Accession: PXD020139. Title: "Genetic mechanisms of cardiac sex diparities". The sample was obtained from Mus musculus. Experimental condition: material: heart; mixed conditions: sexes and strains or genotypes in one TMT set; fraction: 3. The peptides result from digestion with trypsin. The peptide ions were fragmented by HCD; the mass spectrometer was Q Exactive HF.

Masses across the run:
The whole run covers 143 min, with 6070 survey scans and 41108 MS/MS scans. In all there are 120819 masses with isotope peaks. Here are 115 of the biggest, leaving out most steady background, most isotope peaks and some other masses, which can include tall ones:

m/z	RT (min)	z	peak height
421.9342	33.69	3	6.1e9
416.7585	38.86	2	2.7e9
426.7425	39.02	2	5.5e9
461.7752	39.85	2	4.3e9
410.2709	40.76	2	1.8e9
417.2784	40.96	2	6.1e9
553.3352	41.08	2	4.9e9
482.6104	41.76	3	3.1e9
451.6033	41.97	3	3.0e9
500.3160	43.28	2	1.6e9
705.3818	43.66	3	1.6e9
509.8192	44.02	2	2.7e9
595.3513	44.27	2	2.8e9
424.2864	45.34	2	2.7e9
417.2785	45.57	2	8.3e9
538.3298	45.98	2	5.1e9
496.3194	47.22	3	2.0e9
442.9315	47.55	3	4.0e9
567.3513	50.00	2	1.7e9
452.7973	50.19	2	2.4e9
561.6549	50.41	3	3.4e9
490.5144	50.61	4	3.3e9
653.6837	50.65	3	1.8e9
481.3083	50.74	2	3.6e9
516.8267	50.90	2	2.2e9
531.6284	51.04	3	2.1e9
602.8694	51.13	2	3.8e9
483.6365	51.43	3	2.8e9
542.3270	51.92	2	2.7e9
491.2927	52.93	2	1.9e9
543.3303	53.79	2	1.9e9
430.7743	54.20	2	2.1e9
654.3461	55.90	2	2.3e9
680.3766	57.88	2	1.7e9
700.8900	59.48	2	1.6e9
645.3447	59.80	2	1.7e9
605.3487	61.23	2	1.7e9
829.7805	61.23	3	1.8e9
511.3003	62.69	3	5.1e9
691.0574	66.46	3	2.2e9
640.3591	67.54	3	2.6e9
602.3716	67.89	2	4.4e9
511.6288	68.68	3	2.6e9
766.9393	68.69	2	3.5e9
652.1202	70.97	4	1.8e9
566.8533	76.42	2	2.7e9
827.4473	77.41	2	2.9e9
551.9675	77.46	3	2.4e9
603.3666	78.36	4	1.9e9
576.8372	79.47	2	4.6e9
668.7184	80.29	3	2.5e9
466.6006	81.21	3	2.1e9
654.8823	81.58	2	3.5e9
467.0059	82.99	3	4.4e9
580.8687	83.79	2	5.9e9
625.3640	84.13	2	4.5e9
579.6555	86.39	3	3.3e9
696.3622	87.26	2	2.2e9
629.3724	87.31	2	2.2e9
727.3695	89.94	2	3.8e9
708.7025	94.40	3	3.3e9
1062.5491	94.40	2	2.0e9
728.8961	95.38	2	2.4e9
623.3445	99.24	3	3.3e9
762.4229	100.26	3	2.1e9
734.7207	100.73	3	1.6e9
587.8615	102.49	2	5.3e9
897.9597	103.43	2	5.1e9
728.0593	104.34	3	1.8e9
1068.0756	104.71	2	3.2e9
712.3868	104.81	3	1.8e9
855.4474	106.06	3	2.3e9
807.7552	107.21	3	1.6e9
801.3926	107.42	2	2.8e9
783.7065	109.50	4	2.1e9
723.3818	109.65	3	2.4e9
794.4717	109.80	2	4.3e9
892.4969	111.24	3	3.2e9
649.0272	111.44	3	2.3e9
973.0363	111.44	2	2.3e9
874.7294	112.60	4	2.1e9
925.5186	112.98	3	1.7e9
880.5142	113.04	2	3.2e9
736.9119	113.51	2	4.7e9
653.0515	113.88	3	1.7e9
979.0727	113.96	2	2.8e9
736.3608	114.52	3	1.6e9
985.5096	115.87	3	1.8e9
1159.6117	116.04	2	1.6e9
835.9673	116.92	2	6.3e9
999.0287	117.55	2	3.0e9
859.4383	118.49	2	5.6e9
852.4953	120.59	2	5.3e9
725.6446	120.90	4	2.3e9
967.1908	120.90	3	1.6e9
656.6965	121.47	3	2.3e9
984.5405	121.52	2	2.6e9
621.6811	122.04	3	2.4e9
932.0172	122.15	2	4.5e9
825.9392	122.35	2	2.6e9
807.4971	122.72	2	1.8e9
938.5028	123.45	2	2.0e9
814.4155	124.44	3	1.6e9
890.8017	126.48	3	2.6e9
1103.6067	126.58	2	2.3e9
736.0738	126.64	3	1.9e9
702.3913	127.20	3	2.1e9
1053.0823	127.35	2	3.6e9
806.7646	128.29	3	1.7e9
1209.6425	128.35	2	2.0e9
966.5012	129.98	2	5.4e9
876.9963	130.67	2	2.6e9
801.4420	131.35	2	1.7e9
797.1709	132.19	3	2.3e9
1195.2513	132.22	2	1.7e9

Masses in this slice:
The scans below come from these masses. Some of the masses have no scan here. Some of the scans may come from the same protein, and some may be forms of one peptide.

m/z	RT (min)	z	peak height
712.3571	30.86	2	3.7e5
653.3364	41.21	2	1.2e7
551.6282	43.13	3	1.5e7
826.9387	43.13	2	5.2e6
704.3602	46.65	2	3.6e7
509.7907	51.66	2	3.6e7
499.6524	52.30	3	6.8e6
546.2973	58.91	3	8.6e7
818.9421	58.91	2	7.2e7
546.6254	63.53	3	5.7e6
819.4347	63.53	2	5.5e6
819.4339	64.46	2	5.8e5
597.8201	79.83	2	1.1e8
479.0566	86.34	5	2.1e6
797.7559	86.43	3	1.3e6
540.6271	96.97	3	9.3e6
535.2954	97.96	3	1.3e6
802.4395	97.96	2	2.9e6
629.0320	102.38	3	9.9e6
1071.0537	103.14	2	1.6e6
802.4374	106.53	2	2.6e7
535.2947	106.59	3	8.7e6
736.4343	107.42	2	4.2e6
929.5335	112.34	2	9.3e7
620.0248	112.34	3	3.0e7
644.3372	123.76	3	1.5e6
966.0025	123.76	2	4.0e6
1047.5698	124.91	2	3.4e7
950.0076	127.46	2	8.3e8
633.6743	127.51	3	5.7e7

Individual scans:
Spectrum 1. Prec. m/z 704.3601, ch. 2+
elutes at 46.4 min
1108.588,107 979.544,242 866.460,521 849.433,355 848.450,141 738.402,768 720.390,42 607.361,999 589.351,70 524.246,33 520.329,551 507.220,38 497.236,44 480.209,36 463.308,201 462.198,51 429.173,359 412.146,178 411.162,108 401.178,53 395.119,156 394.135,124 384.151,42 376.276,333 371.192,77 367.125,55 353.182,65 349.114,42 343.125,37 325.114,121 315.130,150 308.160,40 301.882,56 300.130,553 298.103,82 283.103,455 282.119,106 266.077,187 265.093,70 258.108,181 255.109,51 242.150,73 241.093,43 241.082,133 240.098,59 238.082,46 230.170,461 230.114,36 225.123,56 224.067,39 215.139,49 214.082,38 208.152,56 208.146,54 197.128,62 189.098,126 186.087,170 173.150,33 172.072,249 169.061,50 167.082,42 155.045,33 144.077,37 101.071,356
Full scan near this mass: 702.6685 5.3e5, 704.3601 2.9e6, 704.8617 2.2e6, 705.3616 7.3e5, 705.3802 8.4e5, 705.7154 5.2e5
Ranking:
* NGQEIQMSGSK[TMT6plex] | near certain, 99%
Fragment annotation: 101.071 (immonium Q); 144.077 (a2); 155.045 (b2-NH3); 172.072 (b2); 186.087 (int. GQ); 230.114 (int. QE-CO); 230.170 (whole tag); 240.098 (int. QE-H2O); 242.150 (int. IQ); 258.108 (int. QE); 282.119 (b3-H2O); 283.103 (b3-NH3); 300.130 (b3); 315.130 (int. GQE); 353.182 (int. QEI-H2O); 371.192 (int. QEI); 376.276 (y1); 401.178 (a4); 411.162 (b4-H2O); 412.146 (b4-NH3); 429.173 (b4); 463.308 (y2); 520.329 (y3); 524.246 (b5-H2O); 589.351 (y4-H2O); 607.361 (y4); 720.390 (y5-H2O); 738.402 (y5); 848.450 (y6-H2O); 849.433 (y6-NH3); 866.460 (y6); 979.544 (y7); 1108.588 (y8)

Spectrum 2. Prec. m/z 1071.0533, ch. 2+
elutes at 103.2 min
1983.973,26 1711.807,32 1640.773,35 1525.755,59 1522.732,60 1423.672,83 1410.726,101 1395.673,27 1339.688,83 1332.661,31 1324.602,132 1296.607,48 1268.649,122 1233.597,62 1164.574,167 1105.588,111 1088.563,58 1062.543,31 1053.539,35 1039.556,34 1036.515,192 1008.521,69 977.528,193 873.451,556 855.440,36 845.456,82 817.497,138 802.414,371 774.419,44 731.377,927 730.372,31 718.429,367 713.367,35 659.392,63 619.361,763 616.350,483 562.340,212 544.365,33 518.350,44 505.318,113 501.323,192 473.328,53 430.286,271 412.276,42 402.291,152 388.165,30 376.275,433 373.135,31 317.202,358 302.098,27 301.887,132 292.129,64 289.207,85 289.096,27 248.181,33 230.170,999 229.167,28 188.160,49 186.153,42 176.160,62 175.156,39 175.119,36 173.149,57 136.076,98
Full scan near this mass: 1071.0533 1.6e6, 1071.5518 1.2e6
Ranking:
* [TMT6plex]-SLADDAAYQC[Carbamidomethyl]VVGGEK[TMT6plex] | near certain, 99%
Fragment annotation: 136.076 (immonium Y); 230.170 (whole tag); 289.096 (int. QC[Carbamidomethyl]); 289.207 (a1); 292.129 (int. YQ); 302.098 (int. ADD); 317.202 (b1); 373.135 (int. ADDA); 376.275 (y1); 388.165 (int. QC[Carbamidomethyl]V); 402.291 (a2); 412.276 (b2-H2O); 430.286 (b2); 473.328 (a3); 501.323 (b3); 505.318 (y2); 562.340 (y3); 616.350 (b4); 619.361 (y4); 713.367 (b5-H2O); 718.429 (y5); 731.377 (b5); 774.419 (a6); 802.414 (b6); 817.497 (y6); 845.456 (a7); 855.440 (b7-H2O); 873.451 (b7); 977.528 (y7); 1008.521 (a8); 1036.515 (b8); 1062.543 (precursor-NH3++); 1088.563 (y8-NH3); 1105.588 (y8); 1164.574 (b9); 1268.649 (y9); 1296.607 (a10); 1324.602 (b10); 1339.688 (y10); 1395.673 (a11); 1410.726 (y11); 1423.672 (b11); 1522.732 (b12); 1525.755 (y12); 1640.773 (y13); 1711.807 (y14)

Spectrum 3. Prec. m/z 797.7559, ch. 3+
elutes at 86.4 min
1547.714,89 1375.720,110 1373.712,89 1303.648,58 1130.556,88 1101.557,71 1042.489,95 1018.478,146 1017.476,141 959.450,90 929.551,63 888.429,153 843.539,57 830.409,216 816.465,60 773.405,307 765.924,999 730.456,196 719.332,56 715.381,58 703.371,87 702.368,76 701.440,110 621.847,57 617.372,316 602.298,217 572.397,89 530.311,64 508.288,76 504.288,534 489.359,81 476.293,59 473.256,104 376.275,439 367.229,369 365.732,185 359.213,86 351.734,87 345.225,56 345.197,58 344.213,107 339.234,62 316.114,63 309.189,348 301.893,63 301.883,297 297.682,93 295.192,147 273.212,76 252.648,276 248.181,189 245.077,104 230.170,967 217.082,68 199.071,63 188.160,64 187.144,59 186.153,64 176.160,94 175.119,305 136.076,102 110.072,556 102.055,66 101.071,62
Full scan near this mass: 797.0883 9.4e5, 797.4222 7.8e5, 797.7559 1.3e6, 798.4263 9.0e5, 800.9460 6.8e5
Ranking:
* [TMT6plex]-HHLIIN[Deamidated]EATLEDAGHYAVR selected as M+2 | very likely, 90%
Fragment annotation: 102.055 (immonium E); 110.072 (immonium H); 136.076 (immonium Y); 175.119 (y1); 217.082 (int. N[Deamidated]E-CO); 230.170 (whole tag); 245.077 (int. N[Deamidated]E); 252.648 (b2++); 309.189 (b3++); 316.114 (int. N[Deamidated]EA); 339.234 (a1); 345.225 (y3); 365.732 (b4++); 367.229 (b1); 476.293 (a2); 504.288 (b2); 508.288 (y4); 617.372 (b3); 702.368 (y6); 703.371 (y6 isotope); 730.456 (b4); 773.405 (y7); 830.409 (y15++); 843.539 (b5); 888.429 (y8); 1017.476 (y9); 1018.478 (y9 isotope); 1130.556 (y10)

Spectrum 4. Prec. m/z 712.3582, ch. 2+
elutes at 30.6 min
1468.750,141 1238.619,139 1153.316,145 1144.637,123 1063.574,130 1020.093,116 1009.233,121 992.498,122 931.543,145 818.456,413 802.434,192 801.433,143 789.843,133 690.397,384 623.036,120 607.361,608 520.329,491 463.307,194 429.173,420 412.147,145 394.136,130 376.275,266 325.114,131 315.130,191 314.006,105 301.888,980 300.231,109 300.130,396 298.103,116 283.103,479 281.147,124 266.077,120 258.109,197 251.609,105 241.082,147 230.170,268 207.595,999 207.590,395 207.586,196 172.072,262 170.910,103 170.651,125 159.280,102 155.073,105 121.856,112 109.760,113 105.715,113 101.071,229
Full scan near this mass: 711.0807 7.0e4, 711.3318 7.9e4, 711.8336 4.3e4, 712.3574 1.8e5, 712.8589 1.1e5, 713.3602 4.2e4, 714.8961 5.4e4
Against scan 1, the neutral mass is about 16.00 Da heavier. Recurring here: scan 1's b2, b3, b4, y1, y2, y3 and y4.
Ranking:
* NGQEIQM[Oxidation]SGSK[TMT6plex] | near certain, 99%
Fragment annotation: 101.071 (immonium Q); 172.072 (b2); 230.170 (whole tag); 283.103 (b3-NH3); 300.130 (b3); 315.130 (int. GQE); 376.275 (y1); 412.147 (b4-NH3); 429.173 (b4); 463.307 (y2); 520.329 (y3); 607.361 (y4); 690.397 (y5-CH4SO); 818.456 (y6-CH4SO); 931.543 (y7-CH4SO)

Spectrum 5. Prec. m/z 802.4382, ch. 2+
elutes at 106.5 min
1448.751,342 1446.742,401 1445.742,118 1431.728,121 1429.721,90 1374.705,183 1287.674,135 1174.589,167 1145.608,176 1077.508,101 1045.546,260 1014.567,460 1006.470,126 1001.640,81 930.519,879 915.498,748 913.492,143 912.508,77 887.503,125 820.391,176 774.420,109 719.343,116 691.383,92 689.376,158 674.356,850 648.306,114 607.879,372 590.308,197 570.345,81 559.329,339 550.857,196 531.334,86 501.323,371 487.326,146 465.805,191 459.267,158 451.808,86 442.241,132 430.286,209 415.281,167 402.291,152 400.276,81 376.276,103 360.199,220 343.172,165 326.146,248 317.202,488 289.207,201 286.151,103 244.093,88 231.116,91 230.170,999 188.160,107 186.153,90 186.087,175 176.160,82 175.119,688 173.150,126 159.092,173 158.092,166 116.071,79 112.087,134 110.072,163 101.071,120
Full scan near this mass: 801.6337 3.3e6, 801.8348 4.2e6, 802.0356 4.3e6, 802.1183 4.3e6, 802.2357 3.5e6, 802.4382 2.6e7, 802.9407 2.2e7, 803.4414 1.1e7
Ranking:
* [TMT6plex]-SLEDQLVMVGQR | near certain, 99%
Fragment annotation: 101.071 (immonium Q); 112.087 (immonium R-NH3); 158.092 (y1-NH3); 175.119 (y1); 186.087 (int. GQ); 230.170 (whole tag); 231.116 (int. VM); 244.093 (int. DQ); 286.151 (y2-NH3); 289.207 (a1); 317.202 (b1); 343.172 (y3-NH3); 360.199 (y3); 402.291 (a2); 430.286 (b2); 442.241 (y4-NH3); 459.267 (y4); 531.334 (a3); 559.329 (b3); 590.308 (y5); 674.356 (b4); 689.376 (y6); 887.503 (a6); 913.492 (y8-NH3); 915.498 (b6); 930.519 (y8); 1014.567 (b7); 1045.546 (y9); 1145.608 (b8); 1174.589 (y10); 1287.674 (y11)

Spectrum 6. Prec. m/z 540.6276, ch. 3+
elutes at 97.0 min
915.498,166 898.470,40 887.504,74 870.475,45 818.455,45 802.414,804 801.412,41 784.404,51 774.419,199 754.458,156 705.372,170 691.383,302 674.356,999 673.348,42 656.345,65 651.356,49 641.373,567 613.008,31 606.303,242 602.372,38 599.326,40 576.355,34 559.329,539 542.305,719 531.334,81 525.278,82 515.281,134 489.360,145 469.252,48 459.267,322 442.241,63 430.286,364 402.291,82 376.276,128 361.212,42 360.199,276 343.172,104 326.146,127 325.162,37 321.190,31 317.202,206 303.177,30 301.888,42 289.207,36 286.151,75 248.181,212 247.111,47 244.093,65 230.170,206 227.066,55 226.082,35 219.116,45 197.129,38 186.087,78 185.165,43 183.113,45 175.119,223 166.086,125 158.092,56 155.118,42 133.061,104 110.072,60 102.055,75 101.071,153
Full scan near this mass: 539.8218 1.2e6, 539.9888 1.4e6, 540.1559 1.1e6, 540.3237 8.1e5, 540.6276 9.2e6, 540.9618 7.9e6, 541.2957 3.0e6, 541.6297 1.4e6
Compared with scan 5, the neutral mass is about 16.00 Da heavier. Recurring here: scan 5's b1, b2, b3, b4, b6, y1, y3 and y4. Moved by the same mass: that scan's y5 to 606.303, y6 to 705.372.
Ranking:
* [TMT6plex]-SLEDQLVM[Oxidation]VGQR | near certain, 99%
Fragment annotation: 101.071 (immonium Q); 102.055 (immonium E); 158.092 (y1-NH3); 175.119 (y1); 186.087 (int. GQ); 219.116 (int. VM[Oxidation]-CO); 230.170 (whole tag); 244.093 (int. DQ); 247.111 (int. VM[Oxidation]); 286.151 (y2-NH3); 289.207 (a1); 303.177 (y2); 317.202 (b1); 343.172 (y3-NH3); 360.199 (y3); 402.291 (a2); 430.286 (b2); 442.241 (y4-NH3); 459.267 (y4); 531.334 (a3); 542.305 (y5-CH4SO); 559.329 (b3); 606.303 (y5); 641.373 (y6-CH4SO); 656.345 (b4-H2O); 674.356 (b4); 705.372 (y6); 754.458 (y7-CH4SO); 774.419 (a5); 784.404 (b5-H2O); 802.414 (b5); 818.455 (y7); 887.504 (a6); 898.470 (b6-NH3); 915.498 (b6)

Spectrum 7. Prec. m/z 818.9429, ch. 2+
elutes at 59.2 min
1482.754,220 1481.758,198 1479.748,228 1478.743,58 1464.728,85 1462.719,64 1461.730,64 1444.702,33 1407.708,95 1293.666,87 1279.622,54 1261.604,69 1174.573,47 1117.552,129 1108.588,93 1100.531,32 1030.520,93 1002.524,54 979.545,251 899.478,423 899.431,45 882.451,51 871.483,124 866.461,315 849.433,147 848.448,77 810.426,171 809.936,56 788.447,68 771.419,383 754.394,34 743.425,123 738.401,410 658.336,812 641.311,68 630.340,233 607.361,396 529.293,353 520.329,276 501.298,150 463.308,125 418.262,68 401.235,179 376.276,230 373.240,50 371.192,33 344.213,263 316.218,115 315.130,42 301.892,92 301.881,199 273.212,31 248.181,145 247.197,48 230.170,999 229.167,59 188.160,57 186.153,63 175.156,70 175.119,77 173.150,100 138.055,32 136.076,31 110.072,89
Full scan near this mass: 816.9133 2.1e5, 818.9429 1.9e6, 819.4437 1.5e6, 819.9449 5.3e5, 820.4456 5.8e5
Relative to scan 1, the neutral mass is about 229.17 Da heavier. Recurring here: scan 1's y1, y2, y3, y4, y5, y6, y7 and y8. Shifted by that mass: that scan's b2 to 401.235, b3 to 529.293, b4 to 658.336.
Ranking:
* [TMT6plex]-NGQEIQMSGSK[TMT6plex] | near certain, 99%
Fragment annotation: 230.170 (whole tag); 315.130 (int. GQE); 316.218 (a1); 344.213 (b1); 371.192 (int. QEI); 373.240 (a2); 376.276 (y1); 401.235 (b2); 463.308 (y2); 501.298 (a3); 520.329 (y3); 529.293 (b3); 607.361 (y4); 630.340 (a4); 641.311 (b4-NH3); 658.336 (b4); 738.401 (y5); 743.425 (a5); 754.394 (b5-NH3); 771.419 (b5); 809.936 (precursor-H2O++); 810.426 (precursor-NH3++); 848.448 (y6-H2O); 849.433 (y6-NH3); 866.461 (y6); 871.483 (a6); 882.451 (b6-NH3); 899.478 (b6); 979.545 (y7); 1002.524 (a7); 1030.520 (b7); 1100.531 (b8-NH3); 1108.588 (y8); 1117.552 (b8); 1174.573 (b9); 1261.604 (b10); 1293.666 (y10)

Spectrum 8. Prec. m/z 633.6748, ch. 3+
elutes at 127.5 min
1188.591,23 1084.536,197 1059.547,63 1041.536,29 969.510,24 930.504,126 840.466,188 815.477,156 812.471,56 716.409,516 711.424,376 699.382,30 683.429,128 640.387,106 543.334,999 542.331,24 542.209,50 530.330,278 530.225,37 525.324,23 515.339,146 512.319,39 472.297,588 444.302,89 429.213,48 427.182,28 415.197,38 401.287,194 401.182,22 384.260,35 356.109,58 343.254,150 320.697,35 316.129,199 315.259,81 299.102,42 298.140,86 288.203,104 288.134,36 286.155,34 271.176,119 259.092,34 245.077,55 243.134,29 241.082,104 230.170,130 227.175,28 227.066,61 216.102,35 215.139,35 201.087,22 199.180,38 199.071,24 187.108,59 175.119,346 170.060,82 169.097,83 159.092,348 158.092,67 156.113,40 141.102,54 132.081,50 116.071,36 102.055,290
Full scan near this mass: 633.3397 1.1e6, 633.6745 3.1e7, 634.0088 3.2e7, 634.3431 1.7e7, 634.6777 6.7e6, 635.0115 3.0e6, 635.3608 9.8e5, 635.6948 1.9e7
Ranking:
* [TMT6plex]-LEAPAEEDVWEILR | near certain, 99%
Fragment annotation: 102.055 (immonium E); 141.102 (int. AP-CO); 158.092 (y1-NH3); 159.092 (immonium W); 169.097 (int. AP); 175.119 (y1); 199.180 (int. IL-CO); 201.087 (int. EA); 215.139 (int. EI-CO); 227.066 (int. ED-H2O); 227.175 (int. IL); 230.170 (whole tag); 241.082 (int. EE-H2O); 243.134 (int. EI); 245.077 (int. ED); 259.092 (int. EE); 271.176 (y2-NH3); 286.155 (int. VW); 288.134 (int. WE-CO); 288.203 (y2); 298.140 (int. EAP); 315.259 (a1); 316.129 (int. WE); 343.254 (b1); 384.260 (y3-NH3); 401.182 (int. DVW); 401.287 (y3); 415.197 (int. VWE); 427.182 (int. PAEE); 429.213 (int. WEI); 444.302 (a2); 472.297 (b2); 512.319 (y4-H2O); 515.339 (a3); 525.324 (b3-H2O); 530.225 (int. EDVW); 530.330 (y4); 542.209 (int. PAEED); 543.334 (b3); 640.387 (b4); 683.429 (a5); 699.382 (y5-NH3); 711.424 (b5); 716.409 (y5); 812.471 (a6); 815.477 (y6); 840.466 (b6); 930.504 (y7); 969.510 (b7); 1041.536 (y8-H2O); 1059.547 (y8); 1084.536 (b8); 1188.591 (y9)

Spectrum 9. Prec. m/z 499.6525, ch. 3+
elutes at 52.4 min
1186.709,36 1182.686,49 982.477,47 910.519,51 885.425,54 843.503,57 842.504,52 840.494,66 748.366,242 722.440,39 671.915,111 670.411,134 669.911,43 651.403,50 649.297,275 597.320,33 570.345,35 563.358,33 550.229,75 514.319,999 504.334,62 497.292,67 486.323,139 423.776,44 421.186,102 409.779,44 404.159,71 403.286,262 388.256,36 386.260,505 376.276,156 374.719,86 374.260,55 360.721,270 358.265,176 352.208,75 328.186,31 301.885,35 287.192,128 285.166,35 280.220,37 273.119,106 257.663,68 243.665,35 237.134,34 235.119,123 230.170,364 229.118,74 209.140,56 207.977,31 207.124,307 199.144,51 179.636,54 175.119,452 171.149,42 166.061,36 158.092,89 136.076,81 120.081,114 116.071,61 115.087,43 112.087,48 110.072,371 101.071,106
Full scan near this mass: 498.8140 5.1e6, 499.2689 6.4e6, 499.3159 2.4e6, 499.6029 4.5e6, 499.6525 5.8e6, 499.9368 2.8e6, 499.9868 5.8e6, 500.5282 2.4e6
Ranking:
* [TMT6plex]-K[TMT6plex]STAFQK[TMT6plex] | very likely, 90%
Fragment annotation: 101.071 (immonium Q); 120.081 (immonium F); 230.170 (whole tag); 358.265 (y1-H2O); 376.276 (y1); 388.256 (b3++); 423.776 (b4++); 486.323 (y2-H2O); 504.334 (y2); 651.403 (y3); 722.440 (y4); 910.519 (y6)
Likely also present: [TMT6plex]-GVQPHVVEMDR (3+), giving 175.119 (y1); 386.260 (b2); 421.186 (y3); 514.319 (b3); 550.229 (y4); 649.297 (y5); 748.366 (y6); 885.425 (y7); 982.477 (y8)

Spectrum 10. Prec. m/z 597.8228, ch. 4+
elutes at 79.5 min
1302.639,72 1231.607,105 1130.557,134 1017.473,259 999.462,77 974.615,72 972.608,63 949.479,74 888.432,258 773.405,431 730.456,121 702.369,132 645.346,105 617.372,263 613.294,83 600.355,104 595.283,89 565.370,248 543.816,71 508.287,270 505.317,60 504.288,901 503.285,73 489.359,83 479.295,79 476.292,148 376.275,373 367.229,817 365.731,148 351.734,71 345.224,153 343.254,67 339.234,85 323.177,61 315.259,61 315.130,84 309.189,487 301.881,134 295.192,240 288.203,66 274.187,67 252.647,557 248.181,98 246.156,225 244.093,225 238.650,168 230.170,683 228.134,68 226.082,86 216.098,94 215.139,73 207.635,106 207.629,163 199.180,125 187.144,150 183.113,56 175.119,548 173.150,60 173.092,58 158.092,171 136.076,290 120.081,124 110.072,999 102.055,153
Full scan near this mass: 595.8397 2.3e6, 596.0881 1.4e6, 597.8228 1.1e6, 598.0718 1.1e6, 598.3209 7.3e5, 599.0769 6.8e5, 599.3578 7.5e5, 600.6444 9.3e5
Ranking:
* [TMT6plex]-HHLIINEATLEDAGHYAVR | near certain, 99%
Fragment annotation: 102.055 (immonium E); 110.072 (immonium H); 136.076 (immonium Y); 158.092 (y1-NH3); 173.092 (int. AT); 175.119 (y1); 187.144 (int. TL-CO); 215.139 (int. TL); 216.098 (int. NE-CO); 226.082 (int. NE-H2O); 228.134 (int. IN); 230.170 (whole tag); 244.093 (int. NE); 252.647 (b2++); 274.187 (y2); 309.189 (b3++); 315.130 (int. NEA); 323.177 (y5++); 339.234 (a1); 345.224 (y3); 365.731 (b4++); 367.229 (b1); 476.292 (a2); 479.295 (b6++); 504.288 (b2); 508.287 (y4); 543.816 (b7++); 617.372 (b3); 645.346 (y5); 702.369 (y6); 730.456 (b4); 773.405 (y7); 888.432 (y8); 999.462 (y9-H2O); 1017.473 (y9); 1130.557 (y10); 1231.607 (y11); 1302.639 (y12)

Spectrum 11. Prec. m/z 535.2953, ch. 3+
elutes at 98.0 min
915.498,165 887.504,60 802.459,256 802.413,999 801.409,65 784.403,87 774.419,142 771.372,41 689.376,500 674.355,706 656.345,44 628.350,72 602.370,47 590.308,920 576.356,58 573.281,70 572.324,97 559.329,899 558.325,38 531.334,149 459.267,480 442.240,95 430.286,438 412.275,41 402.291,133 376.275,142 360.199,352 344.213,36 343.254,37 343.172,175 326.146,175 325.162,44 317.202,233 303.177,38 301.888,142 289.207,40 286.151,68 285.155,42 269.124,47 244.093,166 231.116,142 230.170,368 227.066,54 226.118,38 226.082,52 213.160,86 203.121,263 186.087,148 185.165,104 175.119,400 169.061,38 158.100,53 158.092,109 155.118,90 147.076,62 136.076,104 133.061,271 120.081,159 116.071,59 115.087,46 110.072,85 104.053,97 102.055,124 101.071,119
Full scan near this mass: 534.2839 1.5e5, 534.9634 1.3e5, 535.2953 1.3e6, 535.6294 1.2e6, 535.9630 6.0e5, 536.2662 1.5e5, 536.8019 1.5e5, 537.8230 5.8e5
Same neutral mass as scan 5, at another charge, but 9 min earlier. Recurring here: scan 5's b3, b4, b6, y1, y3, y4, y5 and y6.
Ranking:
* [TMT6plex]-SLEDQLVMVGQR | near certain, 99%
Fragment annotation: 101.071 (immonium Q); 102.055 (immonium E); 104.053 (immonium M); 158.092 (y1-NH3); 175.119 (y1); 185.165 (int. LV-CO); 186.087 (int. GQ); 203.121 (int. VM-CO); 213.160 (int. LV); 230.170 (whole tag); 231.116 (int. VM); 244.093 (int. DQ); 285.155 (int. VGQ); 286.151 (y2-NH3); 289.207 (a1); 303.177 (y2); 317.202 (b1); 343.172 (y3-NH3); 360.199 (y3); 402.291 (a2); 412.275 (b2-H2O); 430.286 (b2); 442.240 (y4-NH3); 459.267 (y4); 531.334 (a3); 559.329 (b3); 573.281 (y5-NH3); 590.308 (y5); 656.345 (b4-H2O); 674.355 (b4); 689.376 (y6); 774.419 (a5); 784.403 (b5-H2O); 802.413 (b5); 802.459 (y7); 887.504 (a6); 915.498 (b6)

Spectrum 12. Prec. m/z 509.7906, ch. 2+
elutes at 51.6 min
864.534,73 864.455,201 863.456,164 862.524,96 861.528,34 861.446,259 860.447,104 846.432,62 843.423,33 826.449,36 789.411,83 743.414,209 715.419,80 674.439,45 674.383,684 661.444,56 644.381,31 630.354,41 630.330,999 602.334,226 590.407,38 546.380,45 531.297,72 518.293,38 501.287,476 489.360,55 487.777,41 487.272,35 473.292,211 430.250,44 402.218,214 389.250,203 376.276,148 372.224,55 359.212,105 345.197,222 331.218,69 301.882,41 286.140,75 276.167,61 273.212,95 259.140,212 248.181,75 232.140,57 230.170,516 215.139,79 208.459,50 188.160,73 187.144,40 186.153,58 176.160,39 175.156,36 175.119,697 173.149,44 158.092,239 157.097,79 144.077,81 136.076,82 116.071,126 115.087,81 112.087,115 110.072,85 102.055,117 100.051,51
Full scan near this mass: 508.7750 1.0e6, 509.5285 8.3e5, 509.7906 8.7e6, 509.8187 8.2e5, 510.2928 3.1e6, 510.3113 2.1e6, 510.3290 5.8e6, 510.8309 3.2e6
Ranking:
* [TMT6plex]-DGVELTR | near certain, 99%
Fragment annotation: 102.055 (immonium E); 112.087 (immonium R-NH3); 157.097 (int. GV); 158.092 (y1-NH3); 175.119 (y1); 187.144 (int. LT-CO); 215.139 (int. LT); 230.170 (whole tag); 259.140 (y2-NH3); 276.167 (y2); 286.140 (int. GVE); 345.197 (b1); 372.224 (y3-NH3); 389.250 (y3); 402.218 (b2); 473.292 (a3); 501.287 (b3); 518.293 (y4); 602.334 (a4); 630.330 (b4); 674.383 (y6); 715.419 (a5); 743.414 (b5); 826.449 (b6-H2O)

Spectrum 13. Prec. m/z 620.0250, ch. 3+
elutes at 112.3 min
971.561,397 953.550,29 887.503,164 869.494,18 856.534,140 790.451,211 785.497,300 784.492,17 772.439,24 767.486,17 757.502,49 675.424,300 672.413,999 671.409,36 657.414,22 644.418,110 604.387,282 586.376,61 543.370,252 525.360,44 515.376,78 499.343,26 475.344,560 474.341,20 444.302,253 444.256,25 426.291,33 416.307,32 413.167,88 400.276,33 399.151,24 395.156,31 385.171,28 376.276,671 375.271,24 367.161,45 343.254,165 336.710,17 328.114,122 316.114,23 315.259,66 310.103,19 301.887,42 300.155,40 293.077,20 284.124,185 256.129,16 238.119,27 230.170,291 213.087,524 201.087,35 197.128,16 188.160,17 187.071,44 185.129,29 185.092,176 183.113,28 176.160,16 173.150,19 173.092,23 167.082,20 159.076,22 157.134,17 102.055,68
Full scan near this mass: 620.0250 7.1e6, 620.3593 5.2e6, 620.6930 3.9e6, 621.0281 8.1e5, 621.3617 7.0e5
Ranking:
* [TMT6plex]-LTVELADPDAEVK[TMT6plex] | near certain, 99%
Fragment annotation: 102.055 (immonium E); 157.134 (int. LA-CO); 159.076 (int. AD-CO); 173.092 (int. AE-CO); 185.092 (int. DP-CO); 185.129 (int. LA); 187.071 (int. AD); 201.087 (int. AE); 213.087 (int. DP); 230.170 (whole tag); 284.124 (int. ADP); 300.155 (int. LAD); 315.259 (a1); 316.114 (int. DAE); 328.114 (int. DPD); 343.254 (b1); 376.276 (y1); 399.151 (int. ADPD); 413.167 (int. PDAE); 416.307 (a2); 426.291 (b2-H2O); 444.256 (y6++); 444.302 (b2); 475.344 (y2); 515.376 (a3); 525.360 (b3-H2O); 543.370 (b3); 586.376 (y3-H2O); 604.387 (y3); 644.418 (a4); 657.414 (y4-H2O); 672.413 (b4); 675.424 (y4); 757.502 (a5); 767.486 (b5-H2O); 772.439 (y5-H2O); 785.497 (b5); 790.451 (y5); 856.534 (b6); 869.494 (y6-H2O); 887.503 (y6); 953.550 (b7-H2O); 971.561 (b7)

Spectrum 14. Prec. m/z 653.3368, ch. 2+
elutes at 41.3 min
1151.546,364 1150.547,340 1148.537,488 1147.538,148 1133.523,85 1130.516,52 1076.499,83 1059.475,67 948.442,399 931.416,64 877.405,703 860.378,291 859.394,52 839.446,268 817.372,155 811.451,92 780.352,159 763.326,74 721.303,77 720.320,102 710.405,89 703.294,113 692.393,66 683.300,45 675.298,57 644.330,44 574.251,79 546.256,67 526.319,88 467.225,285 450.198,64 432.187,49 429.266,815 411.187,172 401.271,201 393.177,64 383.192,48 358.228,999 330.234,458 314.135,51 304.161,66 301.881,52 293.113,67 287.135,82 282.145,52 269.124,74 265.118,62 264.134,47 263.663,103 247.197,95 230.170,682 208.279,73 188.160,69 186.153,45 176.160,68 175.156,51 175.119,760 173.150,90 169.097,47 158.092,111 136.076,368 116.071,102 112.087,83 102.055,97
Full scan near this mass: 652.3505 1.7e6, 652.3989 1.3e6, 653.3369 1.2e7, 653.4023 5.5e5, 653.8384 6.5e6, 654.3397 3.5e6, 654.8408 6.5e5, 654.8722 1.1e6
Ranking:
* [TMT6plex]-QAPPSEYER | near certain, 99%
Fragment annotation: 102.055 (immonium E); 112.087 (immonium R-NH3); 136.076 (immonium Y); 158.092 (y1-NH3); 169.097 (int. AP); 175.119 (y1); 230.170 (whole tag); 264.134 (int. PPS-H2O); 265.118 (int. EY-CO); 282.145 (int. PPS); 287.135 (y2-NH3); 293.113 (int. EY); 304.161 (y2); 314.135 (int. PSE); 330.234 (a1); 358.228 (b1); 401.271 (a2); 411.187 (int. PPSE); 429.266 (b2); 450.198 (y3-NH3); 467.225 (y3); 526.319 (b3); 574.251 (int. PPSEY); 644.330 (precursor-H2O++); 683.300 (y5); 692.393 (b5-H2O); 703.294 (int. PPSEYE); 710.405 (b5); 763.326 (y6-NH3); 780.352 (y6); 811.451 (a6); 839.446 (b6); 859.394 (y7-H2O); 860.378 (y7-NH3); 877.405 (y7); 931.416 (y8-NH3); 948.442 (y8)

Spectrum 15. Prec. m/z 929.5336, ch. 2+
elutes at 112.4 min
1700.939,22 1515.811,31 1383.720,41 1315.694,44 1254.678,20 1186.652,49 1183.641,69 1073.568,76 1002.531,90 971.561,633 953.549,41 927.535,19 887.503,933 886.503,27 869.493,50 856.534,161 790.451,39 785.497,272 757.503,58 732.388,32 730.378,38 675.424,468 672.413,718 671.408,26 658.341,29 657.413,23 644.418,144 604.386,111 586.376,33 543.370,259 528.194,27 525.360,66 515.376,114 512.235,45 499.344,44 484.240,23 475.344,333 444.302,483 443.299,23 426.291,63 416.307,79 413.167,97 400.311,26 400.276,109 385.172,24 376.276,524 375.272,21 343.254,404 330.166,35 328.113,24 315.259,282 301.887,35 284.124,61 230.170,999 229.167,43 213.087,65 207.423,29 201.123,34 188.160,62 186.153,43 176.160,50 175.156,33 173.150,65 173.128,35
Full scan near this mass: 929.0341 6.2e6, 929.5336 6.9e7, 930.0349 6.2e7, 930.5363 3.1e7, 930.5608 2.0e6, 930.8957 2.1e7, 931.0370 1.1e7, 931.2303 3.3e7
Same neutral mass as scan 13, in a different charge state and at about the same time. Recurring here: scan 13's b6, b7, y1, y2, y3, y4, y5 and y6.
Ranking:
* [TMT6plex]-LTVELADPDAEVK[TMT6plex] | near certain, 99%
Fragment annotation: 173.128 (int. TV-CO); 201.123 (int. TV); 213.087 (int. DP); 230.170 (whole tag); 284.124 (int. ADP); 315.259 (a1); 328.113 (int. DPD); 330.166 (int. TVE); 343.254 (b1); 376.276 (y1); 413.167 (int. PDAE); 416.307 (a2); 426.291 (b2-H2O); 444.302 (b2); 475.344 (y2); 512.235 (int. PDAEV); 515.376 (a3); 525.360 (b3-H2O); 543.370 (b3); 586.376 (y3-H2O); 604.386 (y3); 644.418 (a4); 657.413 (y4-H2O); 672.413 (b4); 675.424 (y4); 757.503 (a5); 785.497 (b5); 790.451 (y5); 856.534 (b6); 869.493 (y6-H2O); 887.503 (y6); 953.549 (b7-H2O); 971.561 (b7); 1002.531 (y7); 1073.568 (y8); 1183.641 (b9); 1186.652 (y9); 1254.678 (b10); 1315.694 (y10); 1383.720 (b11); 1515.811 (y12)

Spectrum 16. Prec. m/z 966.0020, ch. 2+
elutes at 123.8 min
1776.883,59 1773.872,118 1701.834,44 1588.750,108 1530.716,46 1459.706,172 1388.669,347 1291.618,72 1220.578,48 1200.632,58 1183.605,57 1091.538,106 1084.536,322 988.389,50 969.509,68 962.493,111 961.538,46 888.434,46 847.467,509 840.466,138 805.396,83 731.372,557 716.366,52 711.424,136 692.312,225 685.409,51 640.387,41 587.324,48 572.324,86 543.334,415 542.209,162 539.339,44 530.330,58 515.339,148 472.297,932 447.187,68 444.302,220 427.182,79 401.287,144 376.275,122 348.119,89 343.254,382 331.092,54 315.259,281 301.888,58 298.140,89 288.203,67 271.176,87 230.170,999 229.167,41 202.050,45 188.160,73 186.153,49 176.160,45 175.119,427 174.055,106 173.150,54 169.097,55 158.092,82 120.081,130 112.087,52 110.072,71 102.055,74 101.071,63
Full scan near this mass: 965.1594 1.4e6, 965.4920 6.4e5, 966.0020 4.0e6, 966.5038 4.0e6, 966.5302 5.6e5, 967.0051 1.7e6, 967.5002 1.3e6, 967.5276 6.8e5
Compared with scan 8, this peptide measures about 31.99 Da heavier. The peaks in common include scan 8's b5, b6, b7, b8, y1, y2, y3 and y4. Shifted by that mass: scan 8's y6 to 847.467, y7 to 962.493, y8 to 1091.538, y9 to 1220.578.
Ranking:
* [TMT6plex]-LEAPAEEDVW[Dioxidation]EILR | very likely, 90%
Fragment annotation: 102.055 (immonium E); 112.087 (immonium R-NH3); 158.092 (y1-NH3); 169.097 (int. AP); 175.119 (y1); 230.170 (whole tag); 271.176 (y2-NH3); 288.203 (y2); 298.140 (int. EAP); 315.259 (a1); 343.254 (b1); 348.119 (int. W[Dioxidation]E); 401.287 (y3); 427.182 (int. PAEE); 444.302 (a2); 447.187 (int. VW[Dioxidation]E); 472.297 (b2); 515.339 (a3); 530.330 (y4); 542.209 (int. PAEED); 543.334 (b3); 640.387 (b4); 711.424 (b5); 731.372 (y5-NH3); 840.466 (b6); 847.467 (y6); 962.493 (y7); 969.509 (b7); 1084.536 (b8); 1091.538 (y8); 1183.605 (b9); 1220.578 (y9); 1291.618 (y10); 1388.669 (y11); 1459.706 (y12); 1530.716 (b11); 1588.750 (y13)

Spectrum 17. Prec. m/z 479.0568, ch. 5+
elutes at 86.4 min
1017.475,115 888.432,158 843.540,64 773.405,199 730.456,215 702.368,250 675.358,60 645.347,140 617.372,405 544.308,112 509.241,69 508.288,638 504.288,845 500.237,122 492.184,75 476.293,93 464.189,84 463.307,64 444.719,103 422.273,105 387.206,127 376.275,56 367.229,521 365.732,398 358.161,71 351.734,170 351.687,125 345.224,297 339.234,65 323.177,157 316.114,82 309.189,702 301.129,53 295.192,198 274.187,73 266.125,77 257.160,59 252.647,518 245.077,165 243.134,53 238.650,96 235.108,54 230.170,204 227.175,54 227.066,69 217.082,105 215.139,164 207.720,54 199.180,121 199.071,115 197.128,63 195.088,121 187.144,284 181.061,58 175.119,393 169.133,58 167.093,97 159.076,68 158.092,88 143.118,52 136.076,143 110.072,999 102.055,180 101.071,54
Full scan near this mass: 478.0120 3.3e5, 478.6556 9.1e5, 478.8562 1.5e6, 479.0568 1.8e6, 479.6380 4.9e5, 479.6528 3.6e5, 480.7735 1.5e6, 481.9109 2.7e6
Ranking:
* [TMT6plex]-HHLIIN[Deamidated]EATLEDAGHYAVR selected as M+2 | very likely, 90%
Fragment annotation: 102.055 (immonium E); 110.072 (immonium H); 136.076 (immonium Y); 158.092 (y1-NH3); 167.093 (int. GH-CO); 175.119 (y1); 187.144 (int. TL-CO); 195.088 (int. GH); 197.128 (int. TL-H2O); 199.180 (int. LI-CO); 215.139 (int. TL); 217.082 (int. N[Deamidated]E-CO); 227.066 (int. N[Deamidated]E-H2O); 227.175 (int. LI); 230.170 (whole tag); 235.108 (int. YA); 243.134 (int. LE); 245.077 (int. N[Deamidated]E); 252.647 (b2++); 257.160 (y2-NH3); 266.125 (int. AGH); 274.187 (y2); 301.129 (int. HY); 309.189 (b3++); 316.114 (int. N[Deamidated]EA); 323.177 (y5++); 339.234 (a1); 345.224 (y3); 351.687 (y6++); 358.161 (int. IN[Deamidated]E); 365.732 (b4++); 367.229 (b1); 387.206 (y7++); 422.273 (b5++); 444.719 (y8++); 476.293 (a2); 500.237 (y9-H2O++); 504.288 (b2); 508.288 (y4); 509.241 (y9++); 544.308 (b7++); 617.372 (b3); 645.347 (y5); 702.368 (y6); 730.456 (b4); 773.405 (y7); 843.540 (b5); 888.432 (y8); 1017.475 (y9)

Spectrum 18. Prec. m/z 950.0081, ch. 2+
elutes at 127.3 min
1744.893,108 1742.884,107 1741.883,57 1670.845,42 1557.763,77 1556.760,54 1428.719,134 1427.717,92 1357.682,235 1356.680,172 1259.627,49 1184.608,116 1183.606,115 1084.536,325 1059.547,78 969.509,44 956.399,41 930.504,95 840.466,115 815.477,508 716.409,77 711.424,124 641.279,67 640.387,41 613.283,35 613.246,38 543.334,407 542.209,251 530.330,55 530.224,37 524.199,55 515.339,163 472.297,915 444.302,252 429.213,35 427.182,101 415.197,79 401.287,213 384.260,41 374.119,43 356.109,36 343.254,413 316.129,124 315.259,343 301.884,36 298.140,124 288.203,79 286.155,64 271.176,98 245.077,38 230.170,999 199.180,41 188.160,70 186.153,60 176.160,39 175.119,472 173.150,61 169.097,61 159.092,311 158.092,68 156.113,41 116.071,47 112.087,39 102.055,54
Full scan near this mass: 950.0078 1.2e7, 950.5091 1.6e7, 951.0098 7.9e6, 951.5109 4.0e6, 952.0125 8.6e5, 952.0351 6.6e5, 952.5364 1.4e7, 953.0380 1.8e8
Same neutral mass as scan 8, at another charge and at about the same time. Shared peaks include that scan's y1, y2, y3, y4, y5, y6, y7 and y8.
Ranking:
* [TMT6plex]-LEAPAEEDVWEILR | near certain, 99%
Fragment annotation: 102.055 (immonium E); 112.087 (immonium R-NH3); 158.092 (y1-NH3); 159.092 (immonium W); 169.097 (int. AP); 175.119 (y1); 230.170 (whole tag); 245.077 (int. ED); 271.176 (y2-NH3); 286.155 (int. VW); 288.203 (y2); 298.140 (int. EAP); 315.259 (a1); 316.129 (int. WE); 343.254 (b1); 356.109 (int. EED-H2O); 374.119 (int. EED); 384.260 (y3-NH3); 401.287 (y3); 415.197 (int. VWE); 427.182 (int. PAEE); 429.213 (int. WEI); 444.302 (a2); 472.297 (b2); 515.339 (a3); 530.224 (int. EDVW); 530.330 (y4); 542.209 (int. PAEED); 543.334 (b3); 640.387 (b4); 641.279 (int. PAEEDV); 711.424 (b5); 716.409 (y5); 815.477 (y6); 840.466 (b6); 930.504 (y7); 969.509 (b7); 1059.547 (y8); 1084.536 (b8); 1183.606 (b9); 1184.608 (b9 isotope); 1259.627 (y10); 1356.680 (y11); 1357.682 (y11 isotope); 1427.717 (y12); 1428.719 (y12 isotope); 1556.760 (y13); 1557.763 (y13 isotope)

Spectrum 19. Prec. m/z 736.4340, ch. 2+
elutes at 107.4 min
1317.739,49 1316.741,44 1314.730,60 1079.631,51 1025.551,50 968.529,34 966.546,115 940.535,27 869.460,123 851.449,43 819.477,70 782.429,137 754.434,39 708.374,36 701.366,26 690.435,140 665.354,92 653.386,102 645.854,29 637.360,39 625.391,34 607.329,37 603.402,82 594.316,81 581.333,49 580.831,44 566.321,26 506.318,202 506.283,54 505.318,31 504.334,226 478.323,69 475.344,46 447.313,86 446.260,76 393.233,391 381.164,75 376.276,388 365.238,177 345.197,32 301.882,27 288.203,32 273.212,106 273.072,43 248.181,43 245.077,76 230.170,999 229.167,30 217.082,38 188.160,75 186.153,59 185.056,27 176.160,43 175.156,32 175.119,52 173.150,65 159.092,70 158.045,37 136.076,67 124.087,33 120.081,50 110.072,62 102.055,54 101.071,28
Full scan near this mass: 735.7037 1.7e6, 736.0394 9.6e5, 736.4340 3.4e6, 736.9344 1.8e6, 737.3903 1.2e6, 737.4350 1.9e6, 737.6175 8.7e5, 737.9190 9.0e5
Ranking:
* [TMT6plex]-YIFESVGAK[TMT6plex] | near certain, 99%
Fragment annotation: 102.055 (immonium E); 120.081 (immonium F); 136.076 (immonium Y); 217.082 (int. ES); 230.170 (whole tag); 365.238 (a1); 376.276 (y1); 393.233 (b1); 447.313 (y2); 478.323 (a2); 504.334 (y3); 506.318 (b2); 603.402 (y4); 625.391 (a3); 653.386 (b3); 690.435 (y5); 754.434 (a4); 782.429 (b4); 819.477 (y6); 851.449 (b5-H2O); 869.460 (b5); 940.535 (a6); 966.546 (y7); 968.529 (b6); 1025.551 (b7); 1079.631 (y8)

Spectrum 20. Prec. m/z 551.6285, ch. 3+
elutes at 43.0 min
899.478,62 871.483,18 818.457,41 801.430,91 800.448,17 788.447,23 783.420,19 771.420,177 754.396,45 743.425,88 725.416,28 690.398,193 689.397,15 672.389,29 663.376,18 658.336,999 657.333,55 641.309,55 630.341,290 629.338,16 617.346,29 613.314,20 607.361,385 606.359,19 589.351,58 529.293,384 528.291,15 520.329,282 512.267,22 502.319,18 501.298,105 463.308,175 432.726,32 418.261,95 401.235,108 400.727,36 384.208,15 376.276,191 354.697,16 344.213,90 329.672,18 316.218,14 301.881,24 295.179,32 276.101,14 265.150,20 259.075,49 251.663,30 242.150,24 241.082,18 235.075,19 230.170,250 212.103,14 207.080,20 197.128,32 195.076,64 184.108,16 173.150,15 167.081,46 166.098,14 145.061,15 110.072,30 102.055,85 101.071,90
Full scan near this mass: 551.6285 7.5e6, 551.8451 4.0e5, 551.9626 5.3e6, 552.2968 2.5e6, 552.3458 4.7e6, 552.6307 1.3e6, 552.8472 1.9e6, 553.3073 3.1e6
Compared with scan 4, this peptide measures about 229.16 Da heavier. Shared peaks include that scan's y1, y2, y3 and y4. Shifted by that mass: that scan's b2 to 401.235, b3 to 529.293, b4 to 658.336.
Ranking:
* [TMT6plex]-NGQEIQM[Oxidation]SGSK[TMT6plex] | near certain, 99%
Fragment annotation: 101.071 (immonium Q); 102.055 (immonium E); 145.061 (int. SG); 207.080 (int. M[Oxidation]S-CO); 230.170 (whole tag); 235.075 (int. M[Oxidation]S); 242.150 (int. IQ); 251.663 (y3-H2O++); 276.101 (int. QM[Oxidation]); 295.179 (y4-H2O++); 316.218 (a1); 344.213 (b1); 376.276 (y1); 384.208 (b2-NH3); 401.235 (b2); 432.726 (y6-H2O++); 463.308 (y2); 501.298 (a3); 502.319 (y3-H2O); 512.267 (b3-NH3); 520.329 (y3); 529.293 (b3); 589.351 (y4-H2O); 607.361 (y4); 630.341 (a4); 641.309 (b4-NH3); 658.336 (b4); 690.398 (y5-CH4SO); 743.425 (a5); 754.396 (y5); 771.420 (b5); 818.457 (y6-CH4SO); 871.483 (a6); 899.478 (b6)

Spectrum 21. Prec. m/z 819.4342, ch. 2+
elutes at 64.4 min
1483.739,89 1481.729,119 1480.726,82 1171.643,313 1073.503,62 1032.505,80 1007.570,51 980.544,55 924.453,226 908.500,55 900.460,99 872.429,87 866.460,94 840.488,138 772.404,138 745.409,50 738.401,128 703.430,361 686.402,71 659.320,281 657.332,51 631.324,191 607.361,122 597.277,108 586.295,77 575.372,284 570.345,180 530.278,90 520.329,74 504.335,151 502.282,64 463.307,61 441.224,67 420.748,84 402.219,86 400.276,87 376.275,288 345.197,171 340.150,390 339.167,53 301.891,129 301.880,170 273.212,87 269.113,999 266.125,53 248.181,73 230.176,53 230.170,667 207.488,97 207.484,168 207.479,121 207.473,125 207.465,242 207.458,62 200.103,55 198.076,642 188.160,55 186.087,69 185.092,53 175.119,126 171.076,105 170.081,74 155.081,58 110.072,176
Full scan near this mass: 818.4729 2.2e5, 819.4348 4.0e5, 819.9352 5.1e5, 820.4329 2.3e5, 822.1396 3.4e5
Against scan 7, this peptide measures about 0.98 Da heavier. The peaks in common include that scan's y1, y2, y3, y4, y5 and y6. Moved by the same mass: scan 7's b1 to 345.197, b2 to 402.219, b3 to 530.278, b4 to 659.320, b5 to 772.404.
Ranking:
* [TMT6plex]-N[Deamidated]GQEIQMSGSK[TMT6plex] | near certain, 99%
Fragment annotation: 230.170 (whole tag); 345.197 (b1); 376.275 (y1); 402.219 (b2); 463.307 (y2); 502.282 (a3); 520.329 (y3); 530.278 (b3); 607.361 (y4); 631.324 (a4); 659.320 (b4); 738.401 (y5); 772.404 (b5); 866.460 (y6); 900.460 (b6)

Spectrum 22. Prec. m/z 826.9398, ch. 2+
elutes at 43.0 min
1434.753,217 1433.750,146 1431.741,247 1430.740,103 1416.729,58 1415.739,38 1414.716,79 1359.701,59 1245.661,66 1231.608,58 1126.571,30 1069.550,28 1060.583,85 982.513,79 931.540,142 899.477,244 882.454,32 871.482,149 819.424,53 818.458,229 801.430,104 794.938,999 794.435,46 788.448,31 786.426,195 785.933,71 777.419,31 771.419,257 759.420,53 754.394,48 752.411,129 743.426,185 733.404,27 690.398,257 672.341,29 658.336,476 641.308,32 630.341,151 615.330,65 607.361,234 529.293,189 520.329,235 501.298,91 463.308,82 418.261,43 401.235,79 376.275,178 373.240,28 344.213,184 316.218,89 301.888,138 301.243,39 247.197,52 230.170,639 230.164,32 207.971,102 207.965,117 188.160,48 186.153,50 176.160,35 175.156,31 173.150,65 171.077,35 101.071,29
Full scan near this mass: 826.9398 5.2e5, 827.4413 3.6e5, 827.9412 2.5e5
Same neutral mass as scan 20, at another charge and at about the same time. Shared peaks include scan 20's b4, b5, b6, y1, y2, y3, y4 and y5.
Ranking:
* [TMT6plex]-NGQEIQM[Oxidation]SGSK[TMT6plex] | near certain, 99%
Fragment annotation: 101.071 (immonium Q); 230.170 (whole tag); 316.218 (a1); 344.213 (b1); 373.240 (a2); 376.275 (y1); 401.235 (b2); 463.308 (y2); 501.298 (a3); 520.329 (y3); 529.293 (b3); 607.361 (y4); 630.341 (a4); 641.308 (b4-NH3); 658.336 (b4); 690.398 (y5-CH4SO); 743.426 (a5); 754.394 (y5); 771.419 (b5); 794.938 (precursor-CH4SO++); 818.458 (y6-CH4SO); 871.482 (a6); 882.454 (y6); 899.477 (b6); 931.540 (y7-CH4SO); 982.513 (b7-CH4SO); 1060.583 (y8-CH4SO); 1069.550 (b8-CH4SO); 1126.571 (b9-CH4SO); 1245.661 (y10-CH4SO)

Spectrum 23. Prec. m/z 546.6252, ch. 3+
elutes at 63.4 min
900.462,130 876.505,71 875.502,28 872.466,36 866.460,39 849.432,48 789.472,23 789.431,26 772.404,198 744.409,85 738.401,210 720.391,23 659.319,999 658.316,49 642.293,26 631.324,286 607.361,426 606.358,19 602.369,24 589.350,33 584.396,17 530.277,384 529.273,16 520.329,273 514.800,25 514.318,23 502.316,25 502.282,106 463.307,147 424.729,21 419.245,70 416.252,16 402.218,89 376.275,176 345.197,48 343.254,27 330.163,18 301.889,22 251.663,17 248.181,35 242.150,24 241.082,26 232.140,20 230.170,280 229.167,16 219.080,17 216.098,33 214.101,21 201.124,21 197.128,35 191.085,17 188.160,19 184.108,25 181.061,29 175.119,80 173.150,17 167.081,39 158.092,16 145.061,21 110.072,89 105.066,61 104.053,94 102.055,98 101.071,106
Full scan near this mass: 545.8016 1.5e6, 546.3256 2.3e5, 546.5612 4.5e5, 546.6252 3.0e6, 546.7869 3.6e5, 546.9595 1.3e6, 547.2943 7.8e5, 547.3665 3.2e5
The same neutral mass as scan 21, at another charge. The peaks in common include that scan's b5, b6, y1, y2, y3, y4, y5 and y6.
Ranking:
* [TMT6plex]-N[Deamidated]GQEIQMSGSK[TMT6plex] | near certain, 99%
Fragment annotation: 101.071 (immonium Q); 102.055 (immonium E); 104.053 (immonium M); 145.061 (int. SG); 191.085 (int. MS-CO); 219.080 (int. MS); 230.170 (whole tag); 242.150 (int. IQ); 251.663 (y3-H2O++); 345.197 (b1); 376.275 (y1); 402.218 (b2); 424.729 (y6-H2O++); 463.307 (y2); 502.282 (a3); 502.316 (y3-H2O); 520.329 (y3); 530.277 (b3); 589.350 (y4-H2O); 607.361 (y4); 631.324 (a4); 642.293 (b4-NH3); 659.319 (b4); 720.391 (y5-H2O); 738.401 (y5); 744.409 (a5); 772.404 (b5); 849.432 (y6-NH3); 866.460 (y6); 872.466 (a6); 900.462 (b6)

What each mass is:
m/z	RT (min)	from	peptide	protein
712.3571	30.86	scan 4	NGQEIQM[Oxidation]SGSK[TMT6plex]	Mybpc3
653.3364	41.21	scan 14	[TMT6plex]-QAPPSEYER	Mybpc3
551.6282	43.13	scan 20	[TMT6plex]-NGQEIQM[Oxidation]SGSK[TMT6plex]	Mybpc3
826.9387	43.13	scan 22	[TMT6plex]-NGQEIQM[Oxidation]SGSK[TMT6plex]	Mybpc3
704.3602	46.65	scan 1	NGQEIQMSGSK[TMT6plex]	Mybpc3
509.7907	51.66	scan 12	[TMT6plex]-DGVELTR	Mybpc3
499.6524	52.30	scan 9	[TMT6plex]-K[TMT6plex]STAFQK[TMT6plex]	Mybpc3
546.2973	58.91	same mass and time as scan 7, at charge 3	[TMT6plex]-NGQEIQMSGSK[TMT6plex]	Mybpc3
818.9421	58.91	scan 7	[TMT6plex]-NGQEIQMSGSK[TMT6plex]	Mybpc3
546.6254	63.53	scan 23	[TMT6plex]-N[Deamidated]GQEIQMSGSK[TMT6plex]	Mybpc3
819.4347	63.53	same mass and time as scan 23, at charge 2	[TMT6plex]-N[Deamidated]GQEIQMSGSK[TMT6plex]	Mybpc3
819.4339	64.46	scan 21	[TMT6plex]-N[Deamidated]GQEIQMSGSK[TMT6plex]	Mybpc3
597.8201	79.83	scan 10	[TMT6plex]-HHLIINEATLEDAGHYAVR	Mybpc3
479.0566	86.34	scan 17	[TMT6plex]-HHLIIN[Deamidated]EATLEDAGHYAVR selected as M+2	Mybpc3
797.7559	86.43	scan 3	[TMT6plex]-HHLIIN[Deamidated]EATLEDAGHYAVR selected as M+2	Mybpc3
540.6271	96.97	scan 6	[TMT6plex]-SLEDQLVM[Oxidation]VGQR	Mybpc3
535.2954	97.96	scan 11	[TMT6plex]-SLEDQLVMVGQR	Mybpc3
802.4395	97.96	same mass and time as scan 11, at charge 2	[TMT6plex]-SLEDQLVMVGQR	Mybpc3
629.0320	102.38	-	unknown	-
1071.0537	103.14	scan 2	[TMT6plex]-SLADDAAYQC[Carbamidomethyl]VVGGEK[TMT6plex]	Mybpc3
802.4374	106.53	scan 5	[TMT6plex]-SLEDQLVMVGQR	Mybpc3
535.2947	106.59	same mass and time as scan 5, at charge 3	[TMT6plex]-SLEDQLVMVGQR	Mybpc3
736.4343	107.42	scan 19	[TMT6plex]-YIFESVGAK[TMT6plex]	Mybpc3
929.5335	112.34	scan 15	[TMT6plex]-LTVELADPDAEVK[TMT6plex]	Mybpc3
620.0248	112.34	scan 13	[TMT6plex]-LTVELADPDAEVK[TMT6plex]	Mybpc3
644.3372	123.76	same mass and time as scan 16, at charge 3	[TMT6plex]-LEAPAEEDVW[Dioxidation]EILR	Mybpc3
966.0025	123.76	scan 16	[TMT6plex]-LEAPAEEDVW[Dioxidation]EILR	Mybpc3
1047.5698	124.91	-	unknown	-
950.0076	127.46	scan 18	[TMT6plex]-LEAPAEEDVWEILR	Mybpc3
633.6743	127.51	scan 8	[TMT6plex]-LEAPAEEDVWEILR	Mybpc3

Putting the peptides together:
- Scans 1, 2, 3, 4, 5, 6, 7, 8, 9, 10, 11, 12, 13, 14, 15, 16, 17, 18, 19, 20, 21, 22 and 23: 10 peptides of Myosin-binding protein C, cardiac-type (Mybpc3, O70468). These scans cover residues 309-331, 357-363, 379-391, 395-414, 423-438, 455-466, 485-491 and 506-524 of its 1270 residues.